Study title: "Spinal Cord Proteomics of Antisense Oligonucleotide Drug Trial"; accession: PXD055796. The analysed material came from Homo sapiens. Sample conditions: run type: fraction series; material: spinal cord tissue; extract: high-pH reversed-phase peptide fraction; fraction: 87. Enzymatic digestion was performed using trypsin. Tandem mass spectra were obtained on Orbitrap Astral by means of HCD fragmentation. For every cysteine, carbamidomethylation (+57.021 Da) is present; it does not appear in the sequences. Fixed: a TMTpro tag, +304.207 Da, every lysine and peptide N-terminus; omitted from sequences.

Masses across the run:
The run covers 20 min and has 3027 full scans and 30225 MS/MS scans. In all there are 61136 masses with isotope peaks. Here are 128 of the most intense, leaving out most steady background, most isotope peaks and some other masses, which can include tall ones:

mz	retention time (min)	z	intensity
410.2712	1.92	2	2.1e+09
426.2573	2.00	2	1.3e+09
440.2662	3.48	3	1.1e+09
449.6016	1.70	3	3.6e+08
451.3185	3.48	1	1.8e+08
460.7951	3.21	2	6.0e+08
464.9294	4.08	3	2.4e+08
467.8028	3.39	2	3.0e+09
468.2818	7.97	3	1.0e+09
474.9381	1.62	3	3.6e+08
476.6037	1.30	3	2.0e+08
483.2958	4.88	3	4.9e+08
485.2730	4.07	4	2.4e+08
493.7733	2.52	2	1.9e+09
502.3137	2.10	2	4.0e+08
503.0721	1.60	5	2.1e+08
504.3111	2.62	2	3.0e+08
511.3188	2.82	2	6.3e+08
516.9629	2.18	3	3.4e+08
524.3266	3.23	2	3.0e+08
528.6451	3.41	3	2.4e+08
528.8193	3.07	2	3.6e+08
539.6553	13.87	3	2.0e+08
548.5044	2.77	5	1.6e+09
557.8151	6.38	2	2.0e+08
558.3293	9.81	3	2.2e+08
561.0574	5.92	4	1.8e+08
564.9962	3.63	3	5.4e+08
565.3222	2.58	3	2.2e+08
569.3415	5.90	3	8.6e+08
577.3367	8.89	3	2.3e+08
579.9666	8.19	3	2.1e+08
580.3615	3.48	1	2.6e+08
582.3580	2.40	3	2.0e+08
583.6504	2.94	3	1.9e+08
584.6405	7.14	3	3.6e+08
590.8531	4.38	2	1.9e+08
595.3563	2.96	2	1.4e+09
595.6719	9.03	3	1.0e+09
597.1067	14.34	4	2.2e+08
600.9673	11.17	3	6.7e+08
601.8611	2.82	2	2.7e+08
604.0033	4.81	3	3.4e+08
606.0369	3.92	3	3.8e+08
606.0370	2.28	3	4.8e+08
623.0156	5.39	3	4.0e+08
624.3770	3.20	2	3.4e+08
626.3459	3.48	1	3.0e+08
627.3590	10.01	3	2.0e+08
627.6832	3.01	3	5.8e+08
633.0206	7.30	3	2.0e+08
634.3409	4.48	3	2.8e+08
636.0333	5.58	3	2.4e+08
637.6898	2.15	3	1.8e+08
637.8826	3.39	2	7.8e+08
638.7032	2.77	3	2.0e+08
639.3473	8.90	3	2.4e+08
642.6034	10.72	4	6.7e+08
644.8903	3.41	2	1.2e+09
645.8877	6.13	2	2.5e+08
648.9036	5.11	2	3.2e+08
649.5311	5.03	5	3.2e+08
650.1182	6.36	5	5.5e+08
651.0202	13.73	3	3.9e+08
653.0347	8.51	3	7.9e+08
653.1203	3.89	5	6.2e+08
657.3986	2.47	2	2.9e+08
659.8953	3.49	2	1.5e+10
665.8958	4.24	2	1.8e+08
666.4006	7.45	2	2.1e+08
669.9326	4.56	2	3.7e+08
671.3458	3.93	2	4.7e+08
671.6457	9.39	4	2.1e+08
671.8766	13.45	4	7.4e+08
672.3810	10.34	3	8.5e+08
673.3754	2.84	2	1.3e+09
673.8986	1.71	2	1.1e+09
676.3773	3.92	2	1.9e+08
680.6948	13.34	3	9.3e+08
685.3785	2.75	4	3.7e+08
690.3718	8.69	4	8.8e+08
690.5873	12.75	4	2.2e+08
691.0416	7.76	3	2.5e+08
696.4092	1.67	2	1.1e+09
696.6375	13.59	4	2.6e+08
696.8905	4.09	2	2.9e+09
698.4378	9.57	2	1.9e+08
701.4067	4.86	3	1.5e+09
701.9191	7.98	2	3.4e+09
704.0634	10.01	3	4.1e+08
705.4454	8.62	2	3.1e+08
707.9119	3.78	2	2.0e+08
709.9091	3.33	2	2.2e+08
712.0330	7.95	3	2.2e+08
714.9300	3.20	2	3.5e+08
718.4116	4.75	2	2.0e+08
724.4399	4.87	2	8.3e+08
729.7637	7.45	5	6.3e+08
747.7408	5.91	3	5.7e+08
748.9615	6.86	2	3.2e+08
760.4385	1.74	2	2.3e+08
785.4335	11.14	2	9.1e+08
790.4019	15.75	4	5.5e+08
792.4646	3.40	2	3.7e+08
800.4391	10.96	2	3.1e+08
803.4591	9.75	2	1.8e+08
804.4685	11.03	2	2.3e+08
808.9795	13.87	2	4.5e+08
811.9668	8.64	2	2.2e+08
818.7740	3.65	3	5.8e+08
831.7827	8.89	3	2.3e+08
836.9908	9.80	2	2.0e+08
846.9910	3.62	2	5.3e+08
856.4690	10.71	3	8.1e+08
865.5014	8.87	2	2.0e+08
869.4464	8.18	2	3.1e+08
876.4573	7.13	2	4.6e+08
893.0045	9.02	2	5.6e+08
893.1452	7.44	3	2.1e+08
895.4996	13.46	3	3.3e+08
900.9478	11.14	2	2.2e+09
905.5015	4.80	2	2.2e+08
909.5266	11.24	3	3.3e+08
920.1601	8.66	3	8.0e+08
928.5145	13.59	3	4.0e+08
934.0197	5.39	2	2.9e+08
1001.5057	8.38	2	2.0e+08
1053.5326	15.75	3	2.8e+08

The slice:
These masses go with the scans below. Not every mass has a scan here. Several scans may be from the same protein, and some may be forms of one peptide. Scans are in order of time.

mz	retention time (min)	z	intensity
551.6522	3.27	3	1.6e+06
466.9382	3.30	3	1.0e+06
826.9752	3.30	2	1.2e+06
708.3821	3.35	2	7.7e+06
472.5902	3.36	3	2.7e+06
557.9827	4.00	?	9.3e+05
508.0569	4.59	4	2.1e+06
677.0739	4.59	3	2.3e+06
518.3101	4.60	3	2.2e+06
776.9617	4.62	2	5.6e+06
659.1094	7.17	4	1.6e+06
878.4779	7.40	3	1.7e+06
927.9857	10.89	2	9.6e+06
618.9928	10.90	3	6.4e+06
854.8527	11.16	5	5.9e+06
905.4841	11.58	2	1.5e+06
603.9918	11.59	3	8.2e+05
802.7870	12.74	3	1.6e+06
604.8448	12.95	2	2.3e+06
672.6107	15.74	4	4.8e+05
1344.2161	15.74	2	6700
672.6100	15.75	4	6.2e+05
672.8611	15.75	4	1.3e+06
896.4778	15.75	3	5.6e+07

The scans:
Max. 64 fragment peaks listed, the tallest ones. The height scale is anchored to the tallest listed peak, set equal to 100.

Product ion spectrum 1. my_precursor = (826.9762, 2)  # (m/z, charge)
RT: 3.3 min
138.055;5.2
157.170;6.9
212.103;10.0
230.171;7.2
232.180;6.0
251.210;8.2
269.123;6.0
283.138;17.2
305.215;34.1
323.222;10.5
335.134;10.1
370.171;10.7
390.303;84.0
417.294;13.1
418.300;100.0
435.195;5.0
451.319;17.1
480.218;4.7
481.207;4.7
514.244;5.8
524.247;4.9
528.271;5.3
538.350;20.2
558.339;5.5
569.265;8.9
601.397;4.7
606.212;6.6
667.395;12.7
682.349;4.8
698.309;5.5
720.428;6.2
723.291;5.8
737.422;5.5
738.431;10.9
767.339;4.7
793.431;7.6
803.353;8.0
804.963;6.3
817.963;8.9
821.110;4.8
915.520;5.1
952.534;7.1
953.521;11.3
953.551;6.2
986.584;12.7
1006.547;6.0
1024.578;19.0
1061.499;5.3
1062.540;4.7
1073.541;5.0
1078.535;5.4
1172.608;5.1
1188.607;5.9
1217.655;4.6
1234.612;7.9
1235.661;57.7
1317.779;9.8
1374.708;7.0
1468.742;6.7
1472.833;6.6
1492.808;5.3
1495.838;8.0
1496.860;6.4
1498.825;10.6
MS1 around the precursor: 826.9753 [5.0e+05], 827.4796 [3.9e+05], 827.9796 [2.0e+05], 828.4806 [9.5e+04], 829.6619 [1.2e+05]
Possible peptides:
1. IPNASQAESK: 99%
From: 14-3-3 protein zeta/delta (YWHAZ, P63104)
Labelled peaks: [(418.300, "b1"), (390.303, "a1"), (1235.661, "y9"), (305.215, "intact tag"), (538.350, "y2"), (283.138, "int(PNA)"), (451.319, "y1"), (667.395, "y3"), (953.521, "y6"), (738.431, "y4"), (370.171, "int(PNAS)"), (212.103, "int(PN)"), (817.963, "precursor-H2O^2"), (569.265, "int(PNASQA)"), (720.428, "y4-H2O"), (1006.547, "y7-H2O"), (915.520, "b6"), (601.397, "a3"), (1217.655, "y9-H2O")]

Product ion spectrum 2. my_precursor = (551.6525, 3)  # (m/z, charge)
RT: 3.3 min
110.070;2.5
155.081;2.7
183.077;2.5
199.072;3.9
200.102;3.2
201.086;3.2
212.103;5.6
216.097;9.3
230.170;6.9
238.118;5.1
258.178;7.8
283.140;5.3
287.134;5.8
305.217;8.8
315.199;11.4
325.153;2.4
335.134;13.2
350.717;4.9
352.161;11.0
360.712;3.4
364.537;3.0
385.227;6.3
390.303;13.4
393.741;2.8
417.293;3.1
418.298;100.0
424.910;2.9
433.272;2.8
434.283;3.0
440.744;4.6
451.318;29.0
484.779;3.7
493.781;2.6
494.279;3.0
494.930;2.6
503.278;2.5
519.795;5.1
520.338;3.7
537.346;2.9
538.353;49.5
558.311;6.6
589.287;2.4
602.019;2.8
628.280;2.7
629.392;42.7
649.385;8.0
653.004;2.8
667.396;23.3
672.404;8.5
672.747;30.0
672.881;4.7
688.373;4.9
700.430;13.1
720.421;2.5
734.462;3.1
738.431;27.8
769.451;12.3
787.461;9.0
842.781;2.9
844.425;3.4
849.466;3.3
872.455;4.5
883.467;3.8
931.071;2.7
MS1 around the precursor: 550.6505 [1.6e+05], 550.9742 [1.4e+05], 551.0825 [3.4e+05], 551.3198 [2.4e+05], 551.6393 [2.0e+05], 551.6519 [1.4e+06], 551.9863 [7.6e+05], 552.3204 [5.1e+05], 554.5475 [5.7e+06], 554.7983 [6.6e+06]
Same neutral mass as scan 1, at another charge and at about the same time. The peaks in common include that scan's b1, y1, y2, y3 and y4.
Possible peptides:
1. IPNASQAESK: 99%
From: 14-3-3 protein zeta/delta (YWHAZ, P63104)
Labelled peaks: [(418.298, "b1"), (538.353, "y2"), (629.392, "b3"), (451.318, "y1"), (738.431, "y4"), (667.396, "y3"), (390.303, "a1"), (700.430, "b4"), (769.451, "b5-H2O"), (216.097, "int(SQ)"), (787.461, "b5"), (649.385, "y3-H2O"), (287.134, "int(ASQ)"), (212.103, "int(PN)"), (283.140, "int(PNA)"), (520.338, "y2-H2O"), (360.712, "y4-H2O^2"), (849.466, "y5-NH3"), (201.086, "int(AE)"), (200.102, "int(QA)"), (720.421, "y4-H2O"), (183.077, "int(AE-H2O)")]

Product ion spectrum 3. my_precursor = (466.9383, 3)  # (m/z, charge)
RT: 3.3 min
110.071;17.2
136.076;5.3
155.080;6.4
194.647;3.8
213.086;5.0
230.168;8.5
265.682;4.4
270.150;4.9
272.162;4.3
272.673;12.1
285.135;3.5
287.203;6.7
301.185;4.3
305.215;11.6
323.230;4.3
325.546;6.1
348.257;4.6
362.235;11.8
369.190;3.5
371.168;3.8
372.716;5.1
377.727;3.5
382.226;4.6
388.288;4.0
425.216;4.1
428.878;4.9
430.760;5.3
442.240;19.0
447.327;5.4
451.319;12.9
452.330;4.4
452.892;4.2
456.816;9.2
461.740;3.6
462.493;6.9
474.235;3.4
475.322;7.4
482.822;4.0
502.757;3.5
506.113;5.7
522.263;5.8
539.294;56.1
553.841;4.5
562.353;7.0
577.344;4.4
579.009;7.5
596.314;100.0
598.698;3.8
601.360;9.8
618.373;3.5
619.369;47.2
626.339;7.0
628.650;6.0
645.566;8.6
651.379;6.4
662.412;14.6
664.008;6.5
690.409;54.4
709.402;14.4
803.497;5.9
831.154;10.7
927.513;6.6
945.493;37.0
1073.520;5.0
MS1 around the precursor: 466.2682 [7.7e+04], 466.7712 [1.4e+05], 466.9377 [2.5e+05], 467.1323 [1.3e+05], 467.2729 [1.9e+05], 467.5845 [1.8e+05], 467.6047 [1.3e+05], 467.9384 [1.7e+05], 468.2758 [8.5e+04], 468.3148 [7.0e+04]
Possible peptides:
1. GISGAIGPP(+15.99)GPR: 65%
From: Collagen alpha-1(XII) chain (COL12A1, Q99715), if the peptide is right
Labelled peaks: [(596.314, "y6"), (539.294, "y5"), (690.409, "b5"), (619.369, "b4"), (442.240, "y4"), (662.412, "a5"), (709.402, "y7"), (362.235, "b1"), (305.215, "intact tag"), (601.360, "b4-H2O"), (475.322, "b2"), (562.353, "b3"), (155.080, "int(GP)"), (803.497, "b6"), (522.263, "y5-NH3"), (447.327, "a2"), (270.150, "y5^2"), (425.216, "y4-NH3")]

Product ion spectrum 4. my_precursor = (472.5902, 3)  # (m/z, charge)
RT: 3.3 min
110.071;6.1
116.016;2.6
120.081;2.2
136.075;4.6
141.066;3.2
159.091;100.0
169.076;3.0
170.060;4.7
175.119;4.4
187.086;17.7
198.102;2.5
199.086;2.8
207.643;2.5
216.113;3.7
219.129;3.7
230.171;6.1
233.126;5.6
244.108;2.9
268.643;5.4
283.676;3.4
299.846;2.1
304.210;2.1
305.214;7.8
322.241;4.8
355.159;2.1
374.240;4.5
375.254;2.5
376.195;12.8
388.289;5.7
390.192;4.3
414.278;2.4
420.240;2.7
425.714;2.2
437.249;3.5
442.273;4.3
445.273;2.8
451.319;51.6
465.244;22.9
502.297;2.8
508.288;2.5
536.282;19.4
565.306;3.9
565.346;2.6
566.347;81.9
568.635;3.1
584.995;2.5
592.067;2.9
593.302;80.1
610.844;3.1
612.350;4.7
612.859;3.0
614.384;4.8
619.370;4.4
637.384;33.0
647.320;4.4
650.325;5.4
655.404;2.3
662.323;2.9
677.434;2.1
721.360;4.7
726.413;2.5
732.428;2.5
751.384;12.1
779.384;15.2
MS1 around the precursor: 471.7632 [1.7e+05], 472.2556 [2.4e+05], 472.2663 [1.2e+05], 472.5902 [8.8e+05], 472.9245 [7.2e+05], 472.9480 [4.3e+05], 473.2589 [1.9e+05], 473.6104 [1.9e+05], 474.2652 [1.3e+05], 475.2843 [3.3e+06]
Possible peptides:
1. CAGWADK: 99%
From: Aldehyde dehydrogenase 1A1 (ALDH1A1, P00352)
Labelled peaks: [(159.091, "Imm-W"), (566.347, "y2"), (593.302, "b3"), (451.319, "y1"), (637.384, "y3"), (465.244, "b1"), (536.282, "b2"), (779.384, "b4"), (751.384, "a4"), (305.214, "intact tag"), (619.370, "y3-H2O"), (565.306, "a3"), (216.113, "int(GW-CO)"), (437.249, "a1"), (283.676, "y2^2"), (244.108, "int(GW)"), (508.288, "a2")]

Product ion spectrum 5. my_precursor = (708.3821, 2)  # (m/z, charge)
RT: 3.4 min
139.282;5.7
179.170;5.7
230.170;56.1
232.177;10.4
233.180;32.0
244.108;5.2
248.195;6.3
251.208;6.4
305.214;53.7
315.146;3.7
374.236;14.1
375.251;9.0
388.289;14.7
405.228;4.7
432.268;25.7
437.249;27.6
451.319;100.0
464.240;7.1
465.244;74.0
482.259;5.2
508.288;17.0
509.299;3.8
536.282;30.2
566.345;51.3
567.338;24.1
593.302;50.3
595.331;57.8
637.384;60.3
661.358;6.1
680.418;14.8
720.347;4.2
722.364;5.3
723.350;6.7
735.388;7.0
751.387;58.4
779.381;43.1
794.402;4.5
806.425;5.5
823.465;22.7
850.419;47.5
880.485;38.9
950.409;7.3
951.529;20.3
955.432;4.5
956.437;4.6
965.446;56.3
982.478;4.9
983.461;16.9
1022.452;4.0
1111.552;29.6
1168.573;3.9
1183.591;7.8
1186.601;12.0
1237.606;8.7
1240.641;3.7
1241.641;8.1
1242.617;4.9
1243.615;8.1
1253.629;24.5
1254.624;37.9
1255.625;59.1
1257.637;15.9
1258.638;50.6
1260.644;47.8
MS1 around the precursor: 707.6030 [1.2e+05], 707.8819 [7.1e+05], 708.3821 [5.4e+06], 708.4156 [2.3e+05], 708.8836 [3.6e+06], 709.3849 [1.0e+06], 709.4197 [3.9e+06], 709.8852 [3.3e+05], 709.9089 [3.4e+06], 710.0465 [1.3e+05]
The same neutral mass as scan 4, in a different charge state and at about the same time. The peaks in common include that scan's b1, b2, b3, b4, y1, y2 and y3.
Possible peptides:
1. CAGWADK: 99%
From: Aldehyde dehydrogenase 1A1 (ALDH1A1, P00352)
Labelled peaks: [(451.319, "y1"), (465.244, "b1"), (637.384, "y3"), (751.387, "a4"), (965.446, "b6"), (305.214, "intact tag"), (566.345, "y2"), (593.302, "b3"), (850.419, "b5"), (779.381, "b4"), (880.485, "y5"), (536.282, "b2"), (437.249, "a1"), (823.465, "y4"), (951.529, "y6"), (508.288, "a2"), (244.108, "int(GW)"), (315.146, "int(AGW)")]

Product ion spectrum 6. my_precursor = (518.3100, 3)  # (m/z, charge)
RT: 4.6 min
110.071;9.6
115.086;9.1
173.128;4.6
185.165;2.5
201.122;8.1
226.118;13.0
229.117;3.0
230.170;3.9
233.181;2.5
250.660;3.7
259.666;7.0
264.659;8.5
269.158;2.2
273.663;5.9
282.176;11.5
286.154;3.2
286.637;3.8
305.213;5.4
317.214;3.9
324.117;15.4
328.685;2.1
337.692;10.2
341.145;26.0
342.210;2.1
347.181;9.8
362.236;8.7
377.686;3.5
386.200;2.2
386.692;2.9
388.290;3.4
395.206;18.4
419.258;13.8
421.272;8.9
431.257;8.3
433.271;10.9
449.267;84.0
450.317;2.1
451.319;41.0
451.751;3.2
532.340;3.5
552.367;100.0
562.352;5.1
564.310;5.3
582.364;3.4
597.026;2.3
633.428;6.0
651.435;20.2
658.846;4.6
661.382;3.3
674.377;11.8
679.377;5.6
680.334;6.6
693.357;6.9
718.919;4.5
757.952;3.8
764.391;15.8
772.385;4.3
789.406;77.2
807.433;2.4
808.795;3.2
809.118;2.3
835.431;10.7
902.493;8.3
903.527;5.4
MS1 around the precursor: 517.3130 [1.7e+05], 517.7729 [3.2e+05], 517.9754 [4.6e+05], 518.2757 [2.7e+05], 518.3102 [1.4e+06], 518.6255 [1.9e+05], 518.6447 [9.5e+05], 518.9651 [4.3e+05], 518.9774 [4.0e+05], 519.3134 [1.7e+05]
Possible peptides:
1. GSPQDLVTK: 99%
From: Collagen alpha-1(XII) chain (COL12A1, Q99715)
Labelled peaks: [(552.367, "y2"), (449.267, "b2"), (789.406, "b5"), (451.319, "y1"), (341.145, "int(PQD)"), (651.435, "y3"), (226.118, "int(PQ)"), (674.377, "b4"), (421.272, "a2"), (362.236, "b1"), (902.493, "b6"), (431.257, "b2-H2O"), (201.122, "int(VT)"), (633.428, "y3-H2O"), (305.213, "intact tag"), (173.128, "int(VT-CO)"), (772.385, "b5-NH3"), (317.214, "y3-H2O^2"), (229.117, "int(DL)")]

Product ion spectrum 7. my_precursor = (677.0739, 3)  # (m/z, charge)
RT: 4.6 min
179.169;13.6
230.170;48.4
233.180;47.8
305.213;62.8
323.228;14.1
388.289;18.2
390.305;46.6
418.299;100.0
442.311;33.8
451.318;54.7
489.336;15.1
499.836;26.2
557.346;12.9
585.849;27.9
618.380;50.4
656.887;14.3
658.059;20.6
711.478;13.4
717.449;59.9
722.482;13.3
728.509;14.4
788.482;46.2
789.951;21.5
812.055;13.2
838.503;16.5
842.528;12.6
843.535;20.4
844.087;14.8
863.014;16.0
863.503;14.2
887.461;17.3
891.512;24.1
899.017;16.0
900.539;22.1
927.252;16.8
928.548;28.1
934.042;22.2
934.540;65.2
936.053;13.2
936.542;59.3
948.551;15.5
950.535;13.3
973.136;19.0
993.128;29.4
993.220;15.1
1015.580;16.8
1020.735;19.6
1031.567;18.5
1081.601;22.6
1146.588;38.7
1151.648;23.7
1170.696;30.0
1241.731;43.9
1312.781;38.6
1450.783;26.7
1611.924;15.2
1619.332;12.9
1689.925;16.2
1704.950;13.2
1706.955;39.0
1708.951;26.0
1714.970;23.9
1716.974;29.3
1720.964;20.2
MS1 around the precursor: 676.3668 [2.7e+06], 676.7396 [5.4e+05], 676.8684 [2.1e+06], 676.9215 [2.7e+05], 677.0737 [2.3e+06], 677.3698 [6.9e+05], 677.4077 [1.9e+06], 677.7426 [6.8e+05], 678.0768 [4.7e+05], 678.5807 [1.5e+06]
Possible peptides:
1. LAEVAAGDDKK: 99%
From: 14-3-3 protein zeta/delta (YWHAZ, P63104)
Labelled peaks: [(418.299, "b1"), (305.213, "intact tag"), (717.449, "b4"), (451.318, "y1"), (618.380, "b3"), (390.305, "a1"), (788.482, "b5"), (1241.731, "y6"), (1146.588, "b9"), (1312.781, "y7"), (442.311, "y2^2"), (1170.696, "y5"), (585.849, "y5^2"), (499.836, "y3^2"), (789.951, "b10^2"), (1031.567, "b8"), (1611.924, "y10"), (489.336, "b2"), (656.887, "y7^2"), (557.346, "y4^2")]

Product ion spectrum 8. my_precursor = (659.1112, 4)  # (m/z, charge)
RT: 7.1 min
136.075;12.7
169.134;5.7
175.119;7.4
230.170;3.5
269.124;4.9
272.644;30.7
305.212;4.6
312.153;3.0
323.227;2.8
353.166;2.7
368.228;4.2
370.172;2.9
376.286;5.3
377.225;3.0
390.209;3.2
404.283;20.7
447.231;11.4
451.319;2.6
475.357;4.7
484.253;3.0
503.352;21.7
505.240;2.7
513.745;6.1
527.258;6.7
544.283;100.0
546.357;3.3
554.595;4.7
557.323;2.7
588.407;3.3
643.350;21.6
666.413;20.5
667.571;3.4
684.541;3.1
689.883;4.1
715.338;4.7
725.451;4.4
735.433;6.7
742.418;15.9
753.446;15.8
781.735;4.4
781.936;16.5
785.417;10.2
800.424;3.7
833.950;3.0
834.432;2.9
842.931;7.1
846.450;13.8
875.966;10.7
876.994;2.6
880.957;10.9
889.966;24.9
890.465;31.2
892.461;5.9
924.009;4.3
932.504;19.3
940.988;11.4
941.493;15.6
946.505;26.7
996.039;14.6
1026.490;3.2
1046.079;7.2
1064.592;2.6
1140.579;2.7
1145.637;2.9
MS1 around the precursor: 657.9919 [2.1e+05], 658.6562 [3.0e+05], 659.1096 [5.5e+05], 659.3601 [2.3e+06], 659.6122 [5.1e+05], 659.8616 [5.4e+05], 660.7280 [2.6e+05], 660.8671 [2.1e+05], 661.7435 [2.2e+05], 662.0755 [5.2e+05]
Possible peptides:
1. VVYSPVDGTRPSESIVVPGNTR: 99%
From: Collagen alpha-1(XII) chain (COL12A1, Q99715)
Labelled peaks: [(544.283, "y5"), (890.465, "b14^2 iso1"), (272.644, "y5^2"), (946.505, "b15^2"), (889.966, "b14^2"), (503.352, "b2"), (643.350, "y6"), (404.283, "b1"), (666.413, "b3"), (781.936, "b12^2"), (742.418, "y7"), (753.446, "b4"), (941.493, "y18^2 iso1"), (996.039, "b16^2"), (846.450, "b13^2"), (136.075, "Imm-Y"), (447.231, "y4"), (940.988, "y18^2"), (880.957, "b14-H2O^2"), (785.417, "y15^2"), (175.119, "y1"), (842.931, "y16^2"), (527.258, "y5-NH3"), (735.433, "b4-H2O"), (892.461, "y17^2"), (376.286, "a1"), (269.124, "int(PGN)"), (475.357, "a2"), (305.212, "intact tag"), (725.451, "a4"), (689.883, "b10^2"), (390.209, "y3"), (312.153, "int(PVD)"), (370.172, "int(PGNT)"), (1064.592, "b7")]

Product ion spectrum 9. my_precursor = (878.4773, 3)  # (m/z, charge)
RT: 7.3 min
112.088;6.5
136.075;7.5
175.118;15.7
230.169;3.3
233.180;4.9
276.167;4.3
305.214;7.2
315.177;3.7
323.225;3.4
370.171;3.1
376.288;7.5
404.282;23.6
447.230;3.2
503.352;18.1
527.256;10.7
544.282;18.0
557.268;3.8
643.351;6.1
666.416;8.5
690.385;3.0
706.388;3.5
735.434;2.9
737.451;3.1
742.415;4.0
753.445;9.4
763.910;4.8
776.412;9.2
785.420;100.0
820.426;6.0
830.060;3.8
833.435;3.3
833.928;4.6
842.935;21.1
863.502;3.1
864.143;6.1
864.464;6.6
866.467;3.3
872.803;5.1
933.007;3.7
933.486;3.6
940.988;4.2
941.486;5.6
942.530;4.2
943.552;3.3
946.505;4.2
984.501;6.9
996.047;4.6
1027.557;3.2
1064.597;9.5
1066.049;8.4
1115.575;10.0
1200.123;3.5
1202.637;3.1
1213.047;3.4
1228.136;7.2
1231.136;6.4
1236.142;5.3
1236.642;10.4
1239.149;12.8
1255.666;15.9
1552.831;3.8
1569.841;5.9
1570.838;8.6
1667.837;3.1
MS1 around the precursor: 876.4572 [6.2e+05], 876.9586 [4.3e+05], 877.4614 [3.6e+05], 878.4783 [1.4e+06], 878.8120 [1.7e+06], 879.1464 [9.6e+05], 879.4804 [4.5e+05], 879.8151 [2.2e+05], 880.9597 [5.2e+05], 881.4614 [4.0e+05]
Same neutral mass as scan 8, at another charge and at about the same time. Recurring here: scan 8's y1, y4, y5, y6, y7, y15^2, y16^2 and y18^2.
Possible peptides:
1. VVYSPVDGTRPSESIVVPGNTR: 99%
From: Collagen alpha-1(XII) chain (COL12A1, Q99715)
Labelled peaks: [(785.420, "y15^2"), (404.282, "b1"), (842.935, "y16^2"), (503.352, "b2"), (544.282, "y5"), (1255.666, "y12"), (175.118, "y1"), (527.256, "y5-NH3"), (1115.575, "y21^2"), (1064.597, "b7"), (753.445, "b4"), (776.412, "y15-H2O^2"), (1570.838, "y15 iso1"), (666.416, "b3"), (1066.049, "y20^2"), (136.075, "Imm-Y"), (376.288, "a1"), (305.214, "intact tag"), (984.501, "y19^2"), (112.088, "Imm-R-NH3"), (643.351, "y6"), (1569.841, "y15"), (941.486, "y18^2 iso1"), (872.803, "precursor-NH3^3"), (833.928, "y16-H2O^2"), (996.047, "b16^2"), (276.167, "y2"), (942.530, "y9"), (946.505, "b15^2"), (940.988, "y18^2"), (742.415, "y7"), (1552.831, "y15-NH3"), (315.177, "int(GTR)"), (706.388, "y13^2"), (447.230, "y4"), (1667.837, "y16-NH3"), (370.171, "int(PGNT)"), (735.434, "b4-H2O")]

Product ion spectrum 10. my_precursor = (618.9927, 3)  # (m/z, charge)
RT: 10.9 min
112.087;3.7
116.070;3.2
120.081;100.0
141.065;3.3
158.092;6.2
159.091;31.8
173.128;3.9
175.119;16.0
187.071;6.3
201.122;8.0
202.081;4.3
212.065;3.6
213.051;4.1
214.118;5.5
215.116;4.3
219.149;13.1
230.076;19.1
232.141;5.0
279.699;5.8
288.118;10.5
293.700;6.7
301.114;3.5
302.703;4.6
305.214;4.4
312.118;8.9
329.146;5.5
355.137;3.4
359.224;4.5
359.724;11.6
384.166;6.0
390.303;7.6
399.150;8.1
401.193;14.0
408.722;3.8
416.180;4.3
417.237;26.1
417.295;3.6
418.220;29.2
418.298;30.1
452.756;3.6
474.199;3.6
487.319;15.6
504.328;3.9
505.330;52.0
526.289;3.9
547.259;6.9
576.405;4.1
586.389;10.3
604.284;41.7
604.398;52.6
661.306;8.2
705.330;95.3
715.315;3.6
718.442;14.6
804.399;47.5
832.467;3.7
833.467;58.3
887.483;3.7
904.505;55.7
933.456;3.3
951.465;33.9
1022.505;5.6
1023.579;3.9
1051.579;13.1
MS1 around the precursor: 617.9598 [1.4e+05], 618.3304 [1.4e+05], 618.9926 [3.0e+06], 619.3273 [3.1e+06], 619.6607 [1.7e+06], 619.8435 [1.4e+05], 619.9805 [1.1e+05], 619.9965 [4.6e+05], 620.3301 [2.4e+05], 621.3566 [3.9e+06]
Possible peptides:
1. LSVNDAFVTGEWGR: 99%
From: Peroxiredoxin-5, mitochondrial (PRDX5, P30044)
Labelled peaks: [(120.081, "Imm-F"), (705.330, "y6"), (833.467, "b5"), (904.505, "b6"), (604.398, "b3"), (505.330, "b2"), (804.399, "y7"), (604.284, "y5"), (951.465, "y8"), (159.091, "Imm-W"), (418.298, "b1"), (418.220, "y3"), (230.076, "int(ND)"), (175.119, "y1"), (487.319, "b2-H2O"), (718.442, "b4"), (401.193, "y3-NH3"), (1051.579, "b7"), (288.118, "int(TGE)"), (586.389, "b3-H2O"), (201.122, "int(VT)"), (390.303, "a1"), (547.259, "y4"), (187.071, "int(DA)"), (158.092, "y1-NH3"), (1022.505, "y9"), (329.146, "int(VND)"), (214.118, "int(VN)"), (232.141, "y2"), (305.214, "intact tag"), (202.081, "int(ND-CO)"), (215.116, "y2-NH3"), (416.180, "int(SVND)"), (576.405, "a3"), (1023.579, "a7"), (173.128, "int(VT-CO)"), (112.087, "Imm-R-NH3"), (887.483, "b6-NH3"), (474.199, "int(TGEW)"), (301.114, "int(NDA)"), (933.456, "y8-H2O")]

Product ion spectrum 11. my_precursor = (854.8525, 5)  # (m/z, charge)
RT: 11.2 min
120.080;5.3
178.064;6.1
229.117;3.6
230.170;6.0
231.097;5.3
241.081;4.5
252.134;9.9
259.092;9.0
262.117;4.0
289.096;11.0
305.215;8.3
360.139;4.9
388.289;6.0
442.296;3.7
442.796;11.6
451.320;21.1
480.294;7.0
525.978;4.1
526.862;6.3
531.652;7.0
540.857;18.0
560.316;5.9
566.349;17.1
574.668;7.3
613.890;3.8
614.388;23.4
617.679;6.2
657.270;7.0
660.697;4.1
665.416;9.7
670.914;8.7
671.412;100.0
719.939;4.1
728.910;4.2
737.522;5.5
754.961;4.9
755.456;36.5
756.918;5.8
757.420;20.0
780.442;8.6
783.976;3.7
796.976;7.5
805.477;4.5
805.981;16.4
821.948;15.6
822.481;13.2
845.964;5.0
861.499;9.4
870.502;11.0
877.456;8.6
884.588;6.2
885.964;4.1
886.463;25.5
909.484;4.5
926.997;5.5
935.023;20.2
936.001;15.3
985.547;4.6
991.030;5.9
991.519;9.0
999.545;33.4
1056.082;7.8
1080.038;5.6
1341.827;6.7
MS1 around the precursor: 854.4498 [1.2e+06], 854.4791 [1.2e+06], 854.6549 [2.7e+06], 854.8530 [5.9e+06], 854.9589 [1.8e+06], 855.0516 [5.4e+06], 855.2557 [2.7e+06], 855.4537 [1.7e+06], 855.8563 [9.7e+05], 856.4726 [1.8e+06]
Possible peptides:
1. KFPVFNPATEEELCQVEEGDKEDVDK selected as M+1: 99%
From: Aldehyde dehydrogenase 1A1 (ALDH1A1, P00352)
Labelled peaks: [(671.412, "b6^2"), (755.456, "b8^2"), (999.545, "b12^2"), (886.463, "y10^2"), (614.388, "b5^2"), (451.320, "y1"), (935.023, "b11^2"), (757.420, "y8^2"), (540.857, "b4^2"), (566.349, "y2"), (805.981, "b9^2"), (821.948, "y9^2"), (936.001, "y11^2"), (442.796, "b2^2"), (289.096, "int(CQ)"), (870.502, "b10^2"), (665.416, "y3"), (861.499, "b10-H2O^2"), (991.519, "y12-NH3^2"), (259.092, "int(EE)"), (780.442, "y4"), (877.456, "y10-H2O^2"), (305.215, "intact tag"), (1056.082, "b13^2"), (796.976, "b9-H2O^2"), (657.270, "int(PATEEE)"), (1341.827, "b6"), (884.588, "b2"), (991.030, "b12-NH3^2"), (1080.038, "y13^2"), (926.997, "y11-H2O^2"), (737.522, "b1"), (120.080, "Imm-F"), (231.097, "int(TE)"), (360.139, "int(TEE)"), (241.081, "int(EE-H2O)"), (909.484, "y5"), (728.910, "y7^2"), (719.939, "b7^2"), (262.117, "int(FN)"), (229.117, "int(VE)")]

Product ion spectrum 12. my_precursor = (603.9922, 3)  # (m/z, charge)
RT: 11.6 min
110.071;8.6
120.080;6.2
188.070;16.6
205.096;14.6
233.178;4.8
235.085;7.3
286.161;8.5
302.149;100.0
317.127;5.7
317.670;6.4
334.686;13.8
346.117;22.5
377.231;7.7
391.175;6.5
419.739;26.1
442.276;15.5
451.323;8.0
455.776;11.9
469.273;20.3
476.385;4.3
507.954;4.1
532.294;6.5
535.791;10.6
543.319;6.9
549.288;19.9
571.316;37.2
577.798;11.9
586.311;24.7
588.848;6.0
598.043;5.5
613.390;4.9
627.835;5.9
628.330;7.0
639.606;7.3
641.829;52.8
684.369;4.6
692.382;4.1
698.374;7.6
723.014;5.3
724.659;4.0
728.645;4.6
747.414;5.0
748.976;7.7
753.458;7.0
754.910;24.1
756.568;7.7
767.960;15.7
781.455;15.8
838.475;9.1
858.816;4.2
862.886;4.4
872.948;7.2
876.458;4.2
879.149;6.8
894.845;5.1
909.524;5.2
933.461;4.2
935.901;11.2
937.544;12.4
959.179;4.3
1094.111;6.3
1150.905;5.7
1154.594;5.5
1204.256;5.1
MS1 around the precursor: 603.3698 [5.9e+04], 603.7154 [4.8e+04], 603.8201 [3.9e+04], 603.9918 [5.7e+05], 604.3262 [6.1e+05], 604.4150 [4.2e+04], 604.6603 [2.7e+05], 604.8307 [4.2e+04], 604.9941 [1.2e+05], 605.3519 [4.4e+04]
Possible peptides:
1. HEPIGVCGQIIPW: 99%
From: Aldehyde dehydrogenase 1A1 (ALDH1A1, P00352) (or a close relative)
Labelled peaks: [(302.149, "y2"), (641.829, "b9^2"), (571.316, "b2"), (419.739, "b5^2"), (754.910, "b11^2"), (346.117, "int(CGQ)"), (469.273, "b6^2"), (549.288, "b7^2"), (781.455, "b4"), (442.276, "b1"), (205.096, "y1"), (334.686, "b3^2"), (937.544, "b6"), (577.798, "b8^2"), (838.475, "b5"), (110.071, "Imm-H"), (286.161, "b2^2"), (698.374, "b10^2"), (753.458, "a4"), (543.319, "a2"), (317.127, "int(GVC)"), (1154.594, "b8")]

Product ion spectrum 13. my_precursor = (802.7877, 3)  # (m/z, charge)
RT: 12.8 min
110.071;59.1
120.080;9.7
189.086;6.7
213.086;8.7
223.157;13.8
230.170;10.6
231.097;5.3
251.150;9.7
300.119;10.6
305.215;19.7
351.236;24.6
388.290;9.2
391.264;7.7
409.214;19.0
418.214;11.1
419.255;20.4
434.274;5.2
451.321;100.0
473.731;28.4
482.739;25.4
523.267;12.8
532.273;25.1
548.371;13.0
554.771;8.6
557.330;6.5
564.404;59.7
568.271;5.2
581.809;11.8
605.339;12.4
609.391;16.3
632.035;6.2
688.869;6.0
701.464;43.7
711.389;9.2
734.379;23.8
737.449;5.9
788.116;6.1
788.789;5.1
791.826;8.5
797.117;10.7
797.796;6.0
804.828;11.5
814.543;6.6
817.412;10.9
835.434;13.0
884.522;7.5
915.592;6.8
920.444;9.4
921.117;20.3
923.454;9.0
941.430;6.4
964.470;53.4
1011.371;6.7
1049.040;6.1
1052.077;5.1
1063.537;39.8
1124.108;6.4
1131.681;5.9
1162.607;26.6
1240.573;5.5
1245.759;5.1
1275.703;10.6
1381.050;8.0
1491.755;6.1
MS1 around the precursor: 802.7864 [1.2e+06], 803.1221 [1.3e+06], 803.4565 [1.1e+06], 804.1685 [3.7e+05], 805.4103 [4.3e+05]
Possible peptides:
1. NWETEVVLTDTLHLK: 99%
From: Nitric oxide synthase 1 (NOS1, P29475)
Labelled peaks: [(451.321, "y1"), (564.404, "y2"), (110.071, "Imm-H"), (964.470, "b5"), (701.464, "y3"), (1063.537, "b6"), (1162.607, "b7"), (351.236, "y3^2"), (734.379, "b3"), (419.255, "b1"), (305.215, "intact tag"), (223.157, "int(LH-CO)"), (835.434, "b4"), (605.339, "b2"), (817.412, "b4-H2O"), (797.117, "precursor-NH3^3"), (1275.703, "b8"), (251.150, "int(LH)"), (213.086, "int(ET-H2O)"), (391.264, "a1"), (915.592, "y5"), (814.543, "y4"), (557.330, "y7-H2O^2"), (1491.755, "b10"), (1131.681, "y7"), (231.097, "int(ET)")]

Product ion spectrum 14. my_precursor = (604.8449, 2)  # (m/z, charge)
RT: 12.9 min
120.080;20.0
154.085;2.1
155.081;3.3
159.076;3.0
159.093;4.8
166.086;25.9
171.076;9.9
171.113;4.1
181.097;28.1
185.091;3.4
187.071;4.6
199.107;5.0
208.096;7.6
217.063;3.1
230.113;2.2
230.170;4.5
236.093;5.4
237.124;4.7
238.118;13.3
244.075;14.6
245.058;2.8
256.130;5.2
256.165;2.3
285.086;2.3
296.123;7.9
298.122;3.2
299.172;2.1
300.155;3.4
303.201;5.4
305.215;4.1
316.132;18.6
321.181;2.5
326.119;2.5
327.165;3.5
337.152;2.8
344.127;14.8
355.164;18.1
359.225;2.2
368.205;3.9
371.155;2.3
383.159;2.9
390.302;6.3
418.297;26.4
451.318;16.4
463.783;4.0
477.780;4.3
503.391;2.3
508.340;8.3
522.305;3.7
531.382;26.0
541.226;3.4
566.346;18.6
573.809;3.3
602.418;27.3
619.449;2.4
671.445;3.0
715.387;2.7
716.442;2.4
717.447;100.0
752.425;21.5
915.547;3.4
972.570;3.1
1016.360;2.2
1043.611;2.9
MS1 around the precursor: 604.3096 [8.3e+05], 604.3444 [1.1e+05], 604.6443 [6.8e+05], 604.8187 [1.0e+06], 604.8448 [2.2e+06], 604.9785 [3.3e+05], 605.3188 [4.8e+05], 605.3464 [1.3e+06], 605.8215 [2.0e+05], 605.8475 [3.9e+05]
Possible peptides:
1. LLADPTGAF: 99%
From: Peroxiredoxin-5, mitochondrial (PRDX5, P30044)
Labelled peaks: [(717.447, "b4"), (181.097, "int(PT-H2O)"), (602.418, "b3"), (418.297, "b1"), (531.382, "b2"), (166.086, "y1"), (120.080, "Imm-F"), (238.118, "int(PTG-H2O)"), (390.302, "a1"), (256.130, "int(PTG)"), (199.107, "int(PT)"), (237.124, "y2"), (187.071, "int(AD)"), (171.113, "int(PT-CO)"), (305.215, "intact tag"), (327.165, "int(PTGA)"), (915.547, "b6"), (300.155, "int(LAD)"), (972.570, "b7"), (159.076, "int(TG)"), (1043.611, "b8"), (503.391, "a2"), (371.155, "int(DPTG)"), (230.113, "int(TGA)")]

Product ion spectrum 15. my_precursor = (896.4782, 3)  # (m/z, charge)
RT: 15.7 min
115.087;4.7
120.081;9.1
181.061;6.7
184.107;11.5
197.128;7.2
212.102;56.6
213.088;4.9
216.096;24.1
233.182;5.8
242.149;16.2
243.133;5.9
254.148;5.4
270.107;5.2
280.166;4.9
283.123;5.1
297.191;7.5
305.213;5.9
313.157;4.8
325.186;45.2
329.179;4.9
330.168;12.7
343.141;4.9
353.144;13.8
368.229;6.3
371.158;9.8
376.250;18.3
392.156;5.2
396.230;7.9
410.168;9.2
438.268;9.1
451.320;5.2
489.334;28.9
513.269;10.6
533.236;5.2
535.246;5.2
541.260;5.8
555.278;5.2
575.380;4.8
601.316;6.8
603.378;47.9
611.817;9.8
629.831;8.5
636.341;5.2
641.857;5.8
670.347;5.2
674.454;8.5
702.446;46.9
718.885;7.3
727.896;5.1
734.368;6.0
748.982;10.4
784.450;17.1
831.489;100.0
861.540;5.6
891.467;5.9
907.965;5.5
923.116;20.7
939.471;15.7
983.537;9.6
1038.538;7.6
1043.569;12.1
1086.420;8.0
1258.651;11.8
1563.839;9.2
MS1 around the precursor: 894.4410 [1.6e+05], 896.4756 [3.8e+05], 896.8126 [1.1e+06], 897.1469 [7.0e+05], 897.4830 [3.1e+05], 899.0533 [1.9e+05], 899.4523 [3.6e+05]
Possible peptides:
1. ALNVEPDGTGLTCSLAPNIISQL: 90%
From: Peroxiredoxin-5, mitochondrial (PRDX5, P30044)
Labelled peaks: [(831.489, "b5"), (603.378, "b3"), (702.446, "b4"), (325.186, "int(PNI)"), (489.334, "b2"), (216.096, "int(GTG)"), (376.250, "b1"), (784.450, "y7"), (242.149, "y2-H2O"), (330.168, "y3-NH3"), (1043.569, "b7"), (1258.651, "b10"), (371.158, "int(PDGT)"), (438.268, "int(PNII)"), (674.454, "a4"), (243.133, "y2-NH3"), (305.213, "intact tag"), (541.260, "int(PDGTGL)"), (270.107, "int(PDG)"), (329.179, "y3-H2O"), (575.380, "a3")]

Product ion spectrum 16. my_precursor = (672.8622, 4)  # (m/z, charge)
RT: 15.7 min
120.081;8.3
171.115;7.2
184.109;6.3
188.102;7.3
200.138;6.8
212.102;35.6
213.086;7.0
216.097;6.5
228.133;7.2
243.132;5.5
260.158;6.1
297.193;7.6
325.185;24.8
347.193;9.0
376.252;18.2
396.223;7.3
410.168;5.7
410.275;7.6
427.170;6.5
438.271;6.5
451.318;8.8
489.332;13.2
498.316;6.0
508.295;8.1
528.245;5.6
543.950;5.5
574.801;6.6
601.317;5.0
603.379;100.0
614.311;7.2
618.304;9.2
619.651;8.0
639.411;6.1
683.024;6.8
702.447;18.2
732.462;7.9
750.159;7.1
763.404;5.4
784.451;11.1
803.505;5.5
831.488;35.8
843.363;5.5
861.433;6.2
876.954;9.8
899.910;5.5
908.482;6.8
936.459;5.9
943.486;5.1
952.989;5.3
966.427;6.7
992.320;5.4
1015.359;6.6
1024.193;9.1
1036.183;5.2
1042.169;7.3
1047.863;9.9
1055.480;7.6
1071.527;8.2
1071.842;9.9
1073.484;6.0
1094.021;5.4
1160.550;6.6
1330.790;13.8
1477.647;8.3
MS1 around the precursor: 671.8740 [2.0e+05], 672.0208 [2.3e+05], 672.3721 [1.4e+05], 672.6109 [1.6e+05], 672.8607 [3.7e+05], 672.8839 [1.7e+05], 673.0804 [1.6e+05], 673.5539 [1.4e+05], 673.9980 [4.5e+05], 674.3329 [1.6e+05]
Possible peptides:
1. ALNVEPDGTGLTCSLAPNIISQL selected as M+1: 90%
From: Peroxiredoxin-5, mitochondrial (PRDX5, P30044)
Labelled peaks: [(603.379, "b3"), (831.488, "b5"), (325.185, "int(PNI)"), (376.252, "b1"), (702.447, "b4"), (489.332, "b2"), (784.451, "y7"), (347.193, "y3"), (396.223, "int(LAPN)"), (438.271, "int(PNII)"), (216.097, "int(GTG)"), (260.158, "y2"), (243.132, "y2-NH3")]

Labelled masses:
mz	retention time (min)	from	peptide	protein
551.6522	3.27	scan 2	IPNASQAESK	YWHAZ
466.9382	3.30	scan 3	GISGAIGPP(+15.99)GPR (uncertain)	COL12A1, if the peptide is right
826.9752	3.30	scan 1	IPNASQAESK	YWHAZ
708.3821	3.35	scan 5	CAGWADK	ALDH1A1
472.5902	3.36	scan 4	CAGWADK	ALDH1A1
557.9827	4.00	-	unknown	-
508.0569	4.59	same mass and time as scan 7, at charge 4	LAEVAAGDDKK	YWHAZ
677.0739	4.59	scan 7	LAEVAAGDDKK	YWHAZ
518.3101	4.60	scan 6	GSPQDLVTK	COL12A1
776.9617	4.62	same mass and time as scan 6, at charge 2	GSPQDLVTK	COL12A1
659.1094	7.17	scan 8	VVYSPVDGTRPSESIVVPGNTR	COL12A1
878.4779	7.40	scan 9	VVYSPVDGTRPSESIVVPGNTR	COL12A1
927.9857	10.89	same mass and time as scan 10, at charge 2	LSVNDAFVTGEWGR	PRDX5
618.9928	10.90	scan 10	LSVNDAFVTGEWGR	PRDX5
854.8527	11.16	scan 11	KFPVFNPATEEELCQVEEGDKEDVDK selected as M+1	ALDH1A1
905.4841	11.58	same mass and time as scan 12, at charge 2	HEPIGVCGQIIPW	ALDH1A1 (or a close relative)
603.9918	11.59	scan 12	HEPIGVCGQIIPW	ALDH1A1 (or a close relative)
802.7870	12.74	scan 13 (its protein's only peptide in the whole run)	NWETEVVLTDTLHLK	NOS1 (rests on one peptide)
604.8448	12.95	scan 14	LLADPTGAF	PRDX5
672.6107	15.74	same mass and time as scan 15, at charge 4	ALNVEPDGTGLTCSLAPNIISQL	PRDX5
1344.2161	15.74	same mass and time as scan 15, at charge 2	ALNVEPDGTGLTCSLAPNIISQL	PRDX5
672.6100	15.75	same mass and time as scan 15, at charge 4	ALNVEPDGTGLTCSLAPNIISQL	PRDX5
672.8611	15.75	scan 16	ALNVEPDGTGLTCSLAPNIISQL selected as M+1	PRDX5
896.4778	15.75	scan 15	ALNVEPDGTGLTCSLAPNIISQL	PRDX5

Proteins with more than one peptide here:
- Scans 1, 2 and 7: 2 peptides of 14-3-3 protein zeta/delta (YWHAZ, P63104). These scans cover residues 106-115 and 129-139 of its 245 residues.
- Scans 4, 5, 11 and 12: 3 peptides of Aldehyde dehydrogenase 1A1 (ALDH1A1, P00352). These scans cover residues 37-62, 133-139 and 157-169 of its 501 residues. 1 of the peptides could also come from a close relative.
- Scans 6, 8 and 9: 2 peptides of Collagen alpha-1(XII) chain (COL12A1, Q99715). These scans cover residues 906-914 and 1966-1987 of its 3063 residues. Scan 3 may belong here too.
- Scans 10, 14, 15 and 16: 3 peptides of Peroxiredoxin-5, mitochondrial (PRDX5, P30044). These scans cover residues 126-139, 149-157 and 192-214 of its 214 residues.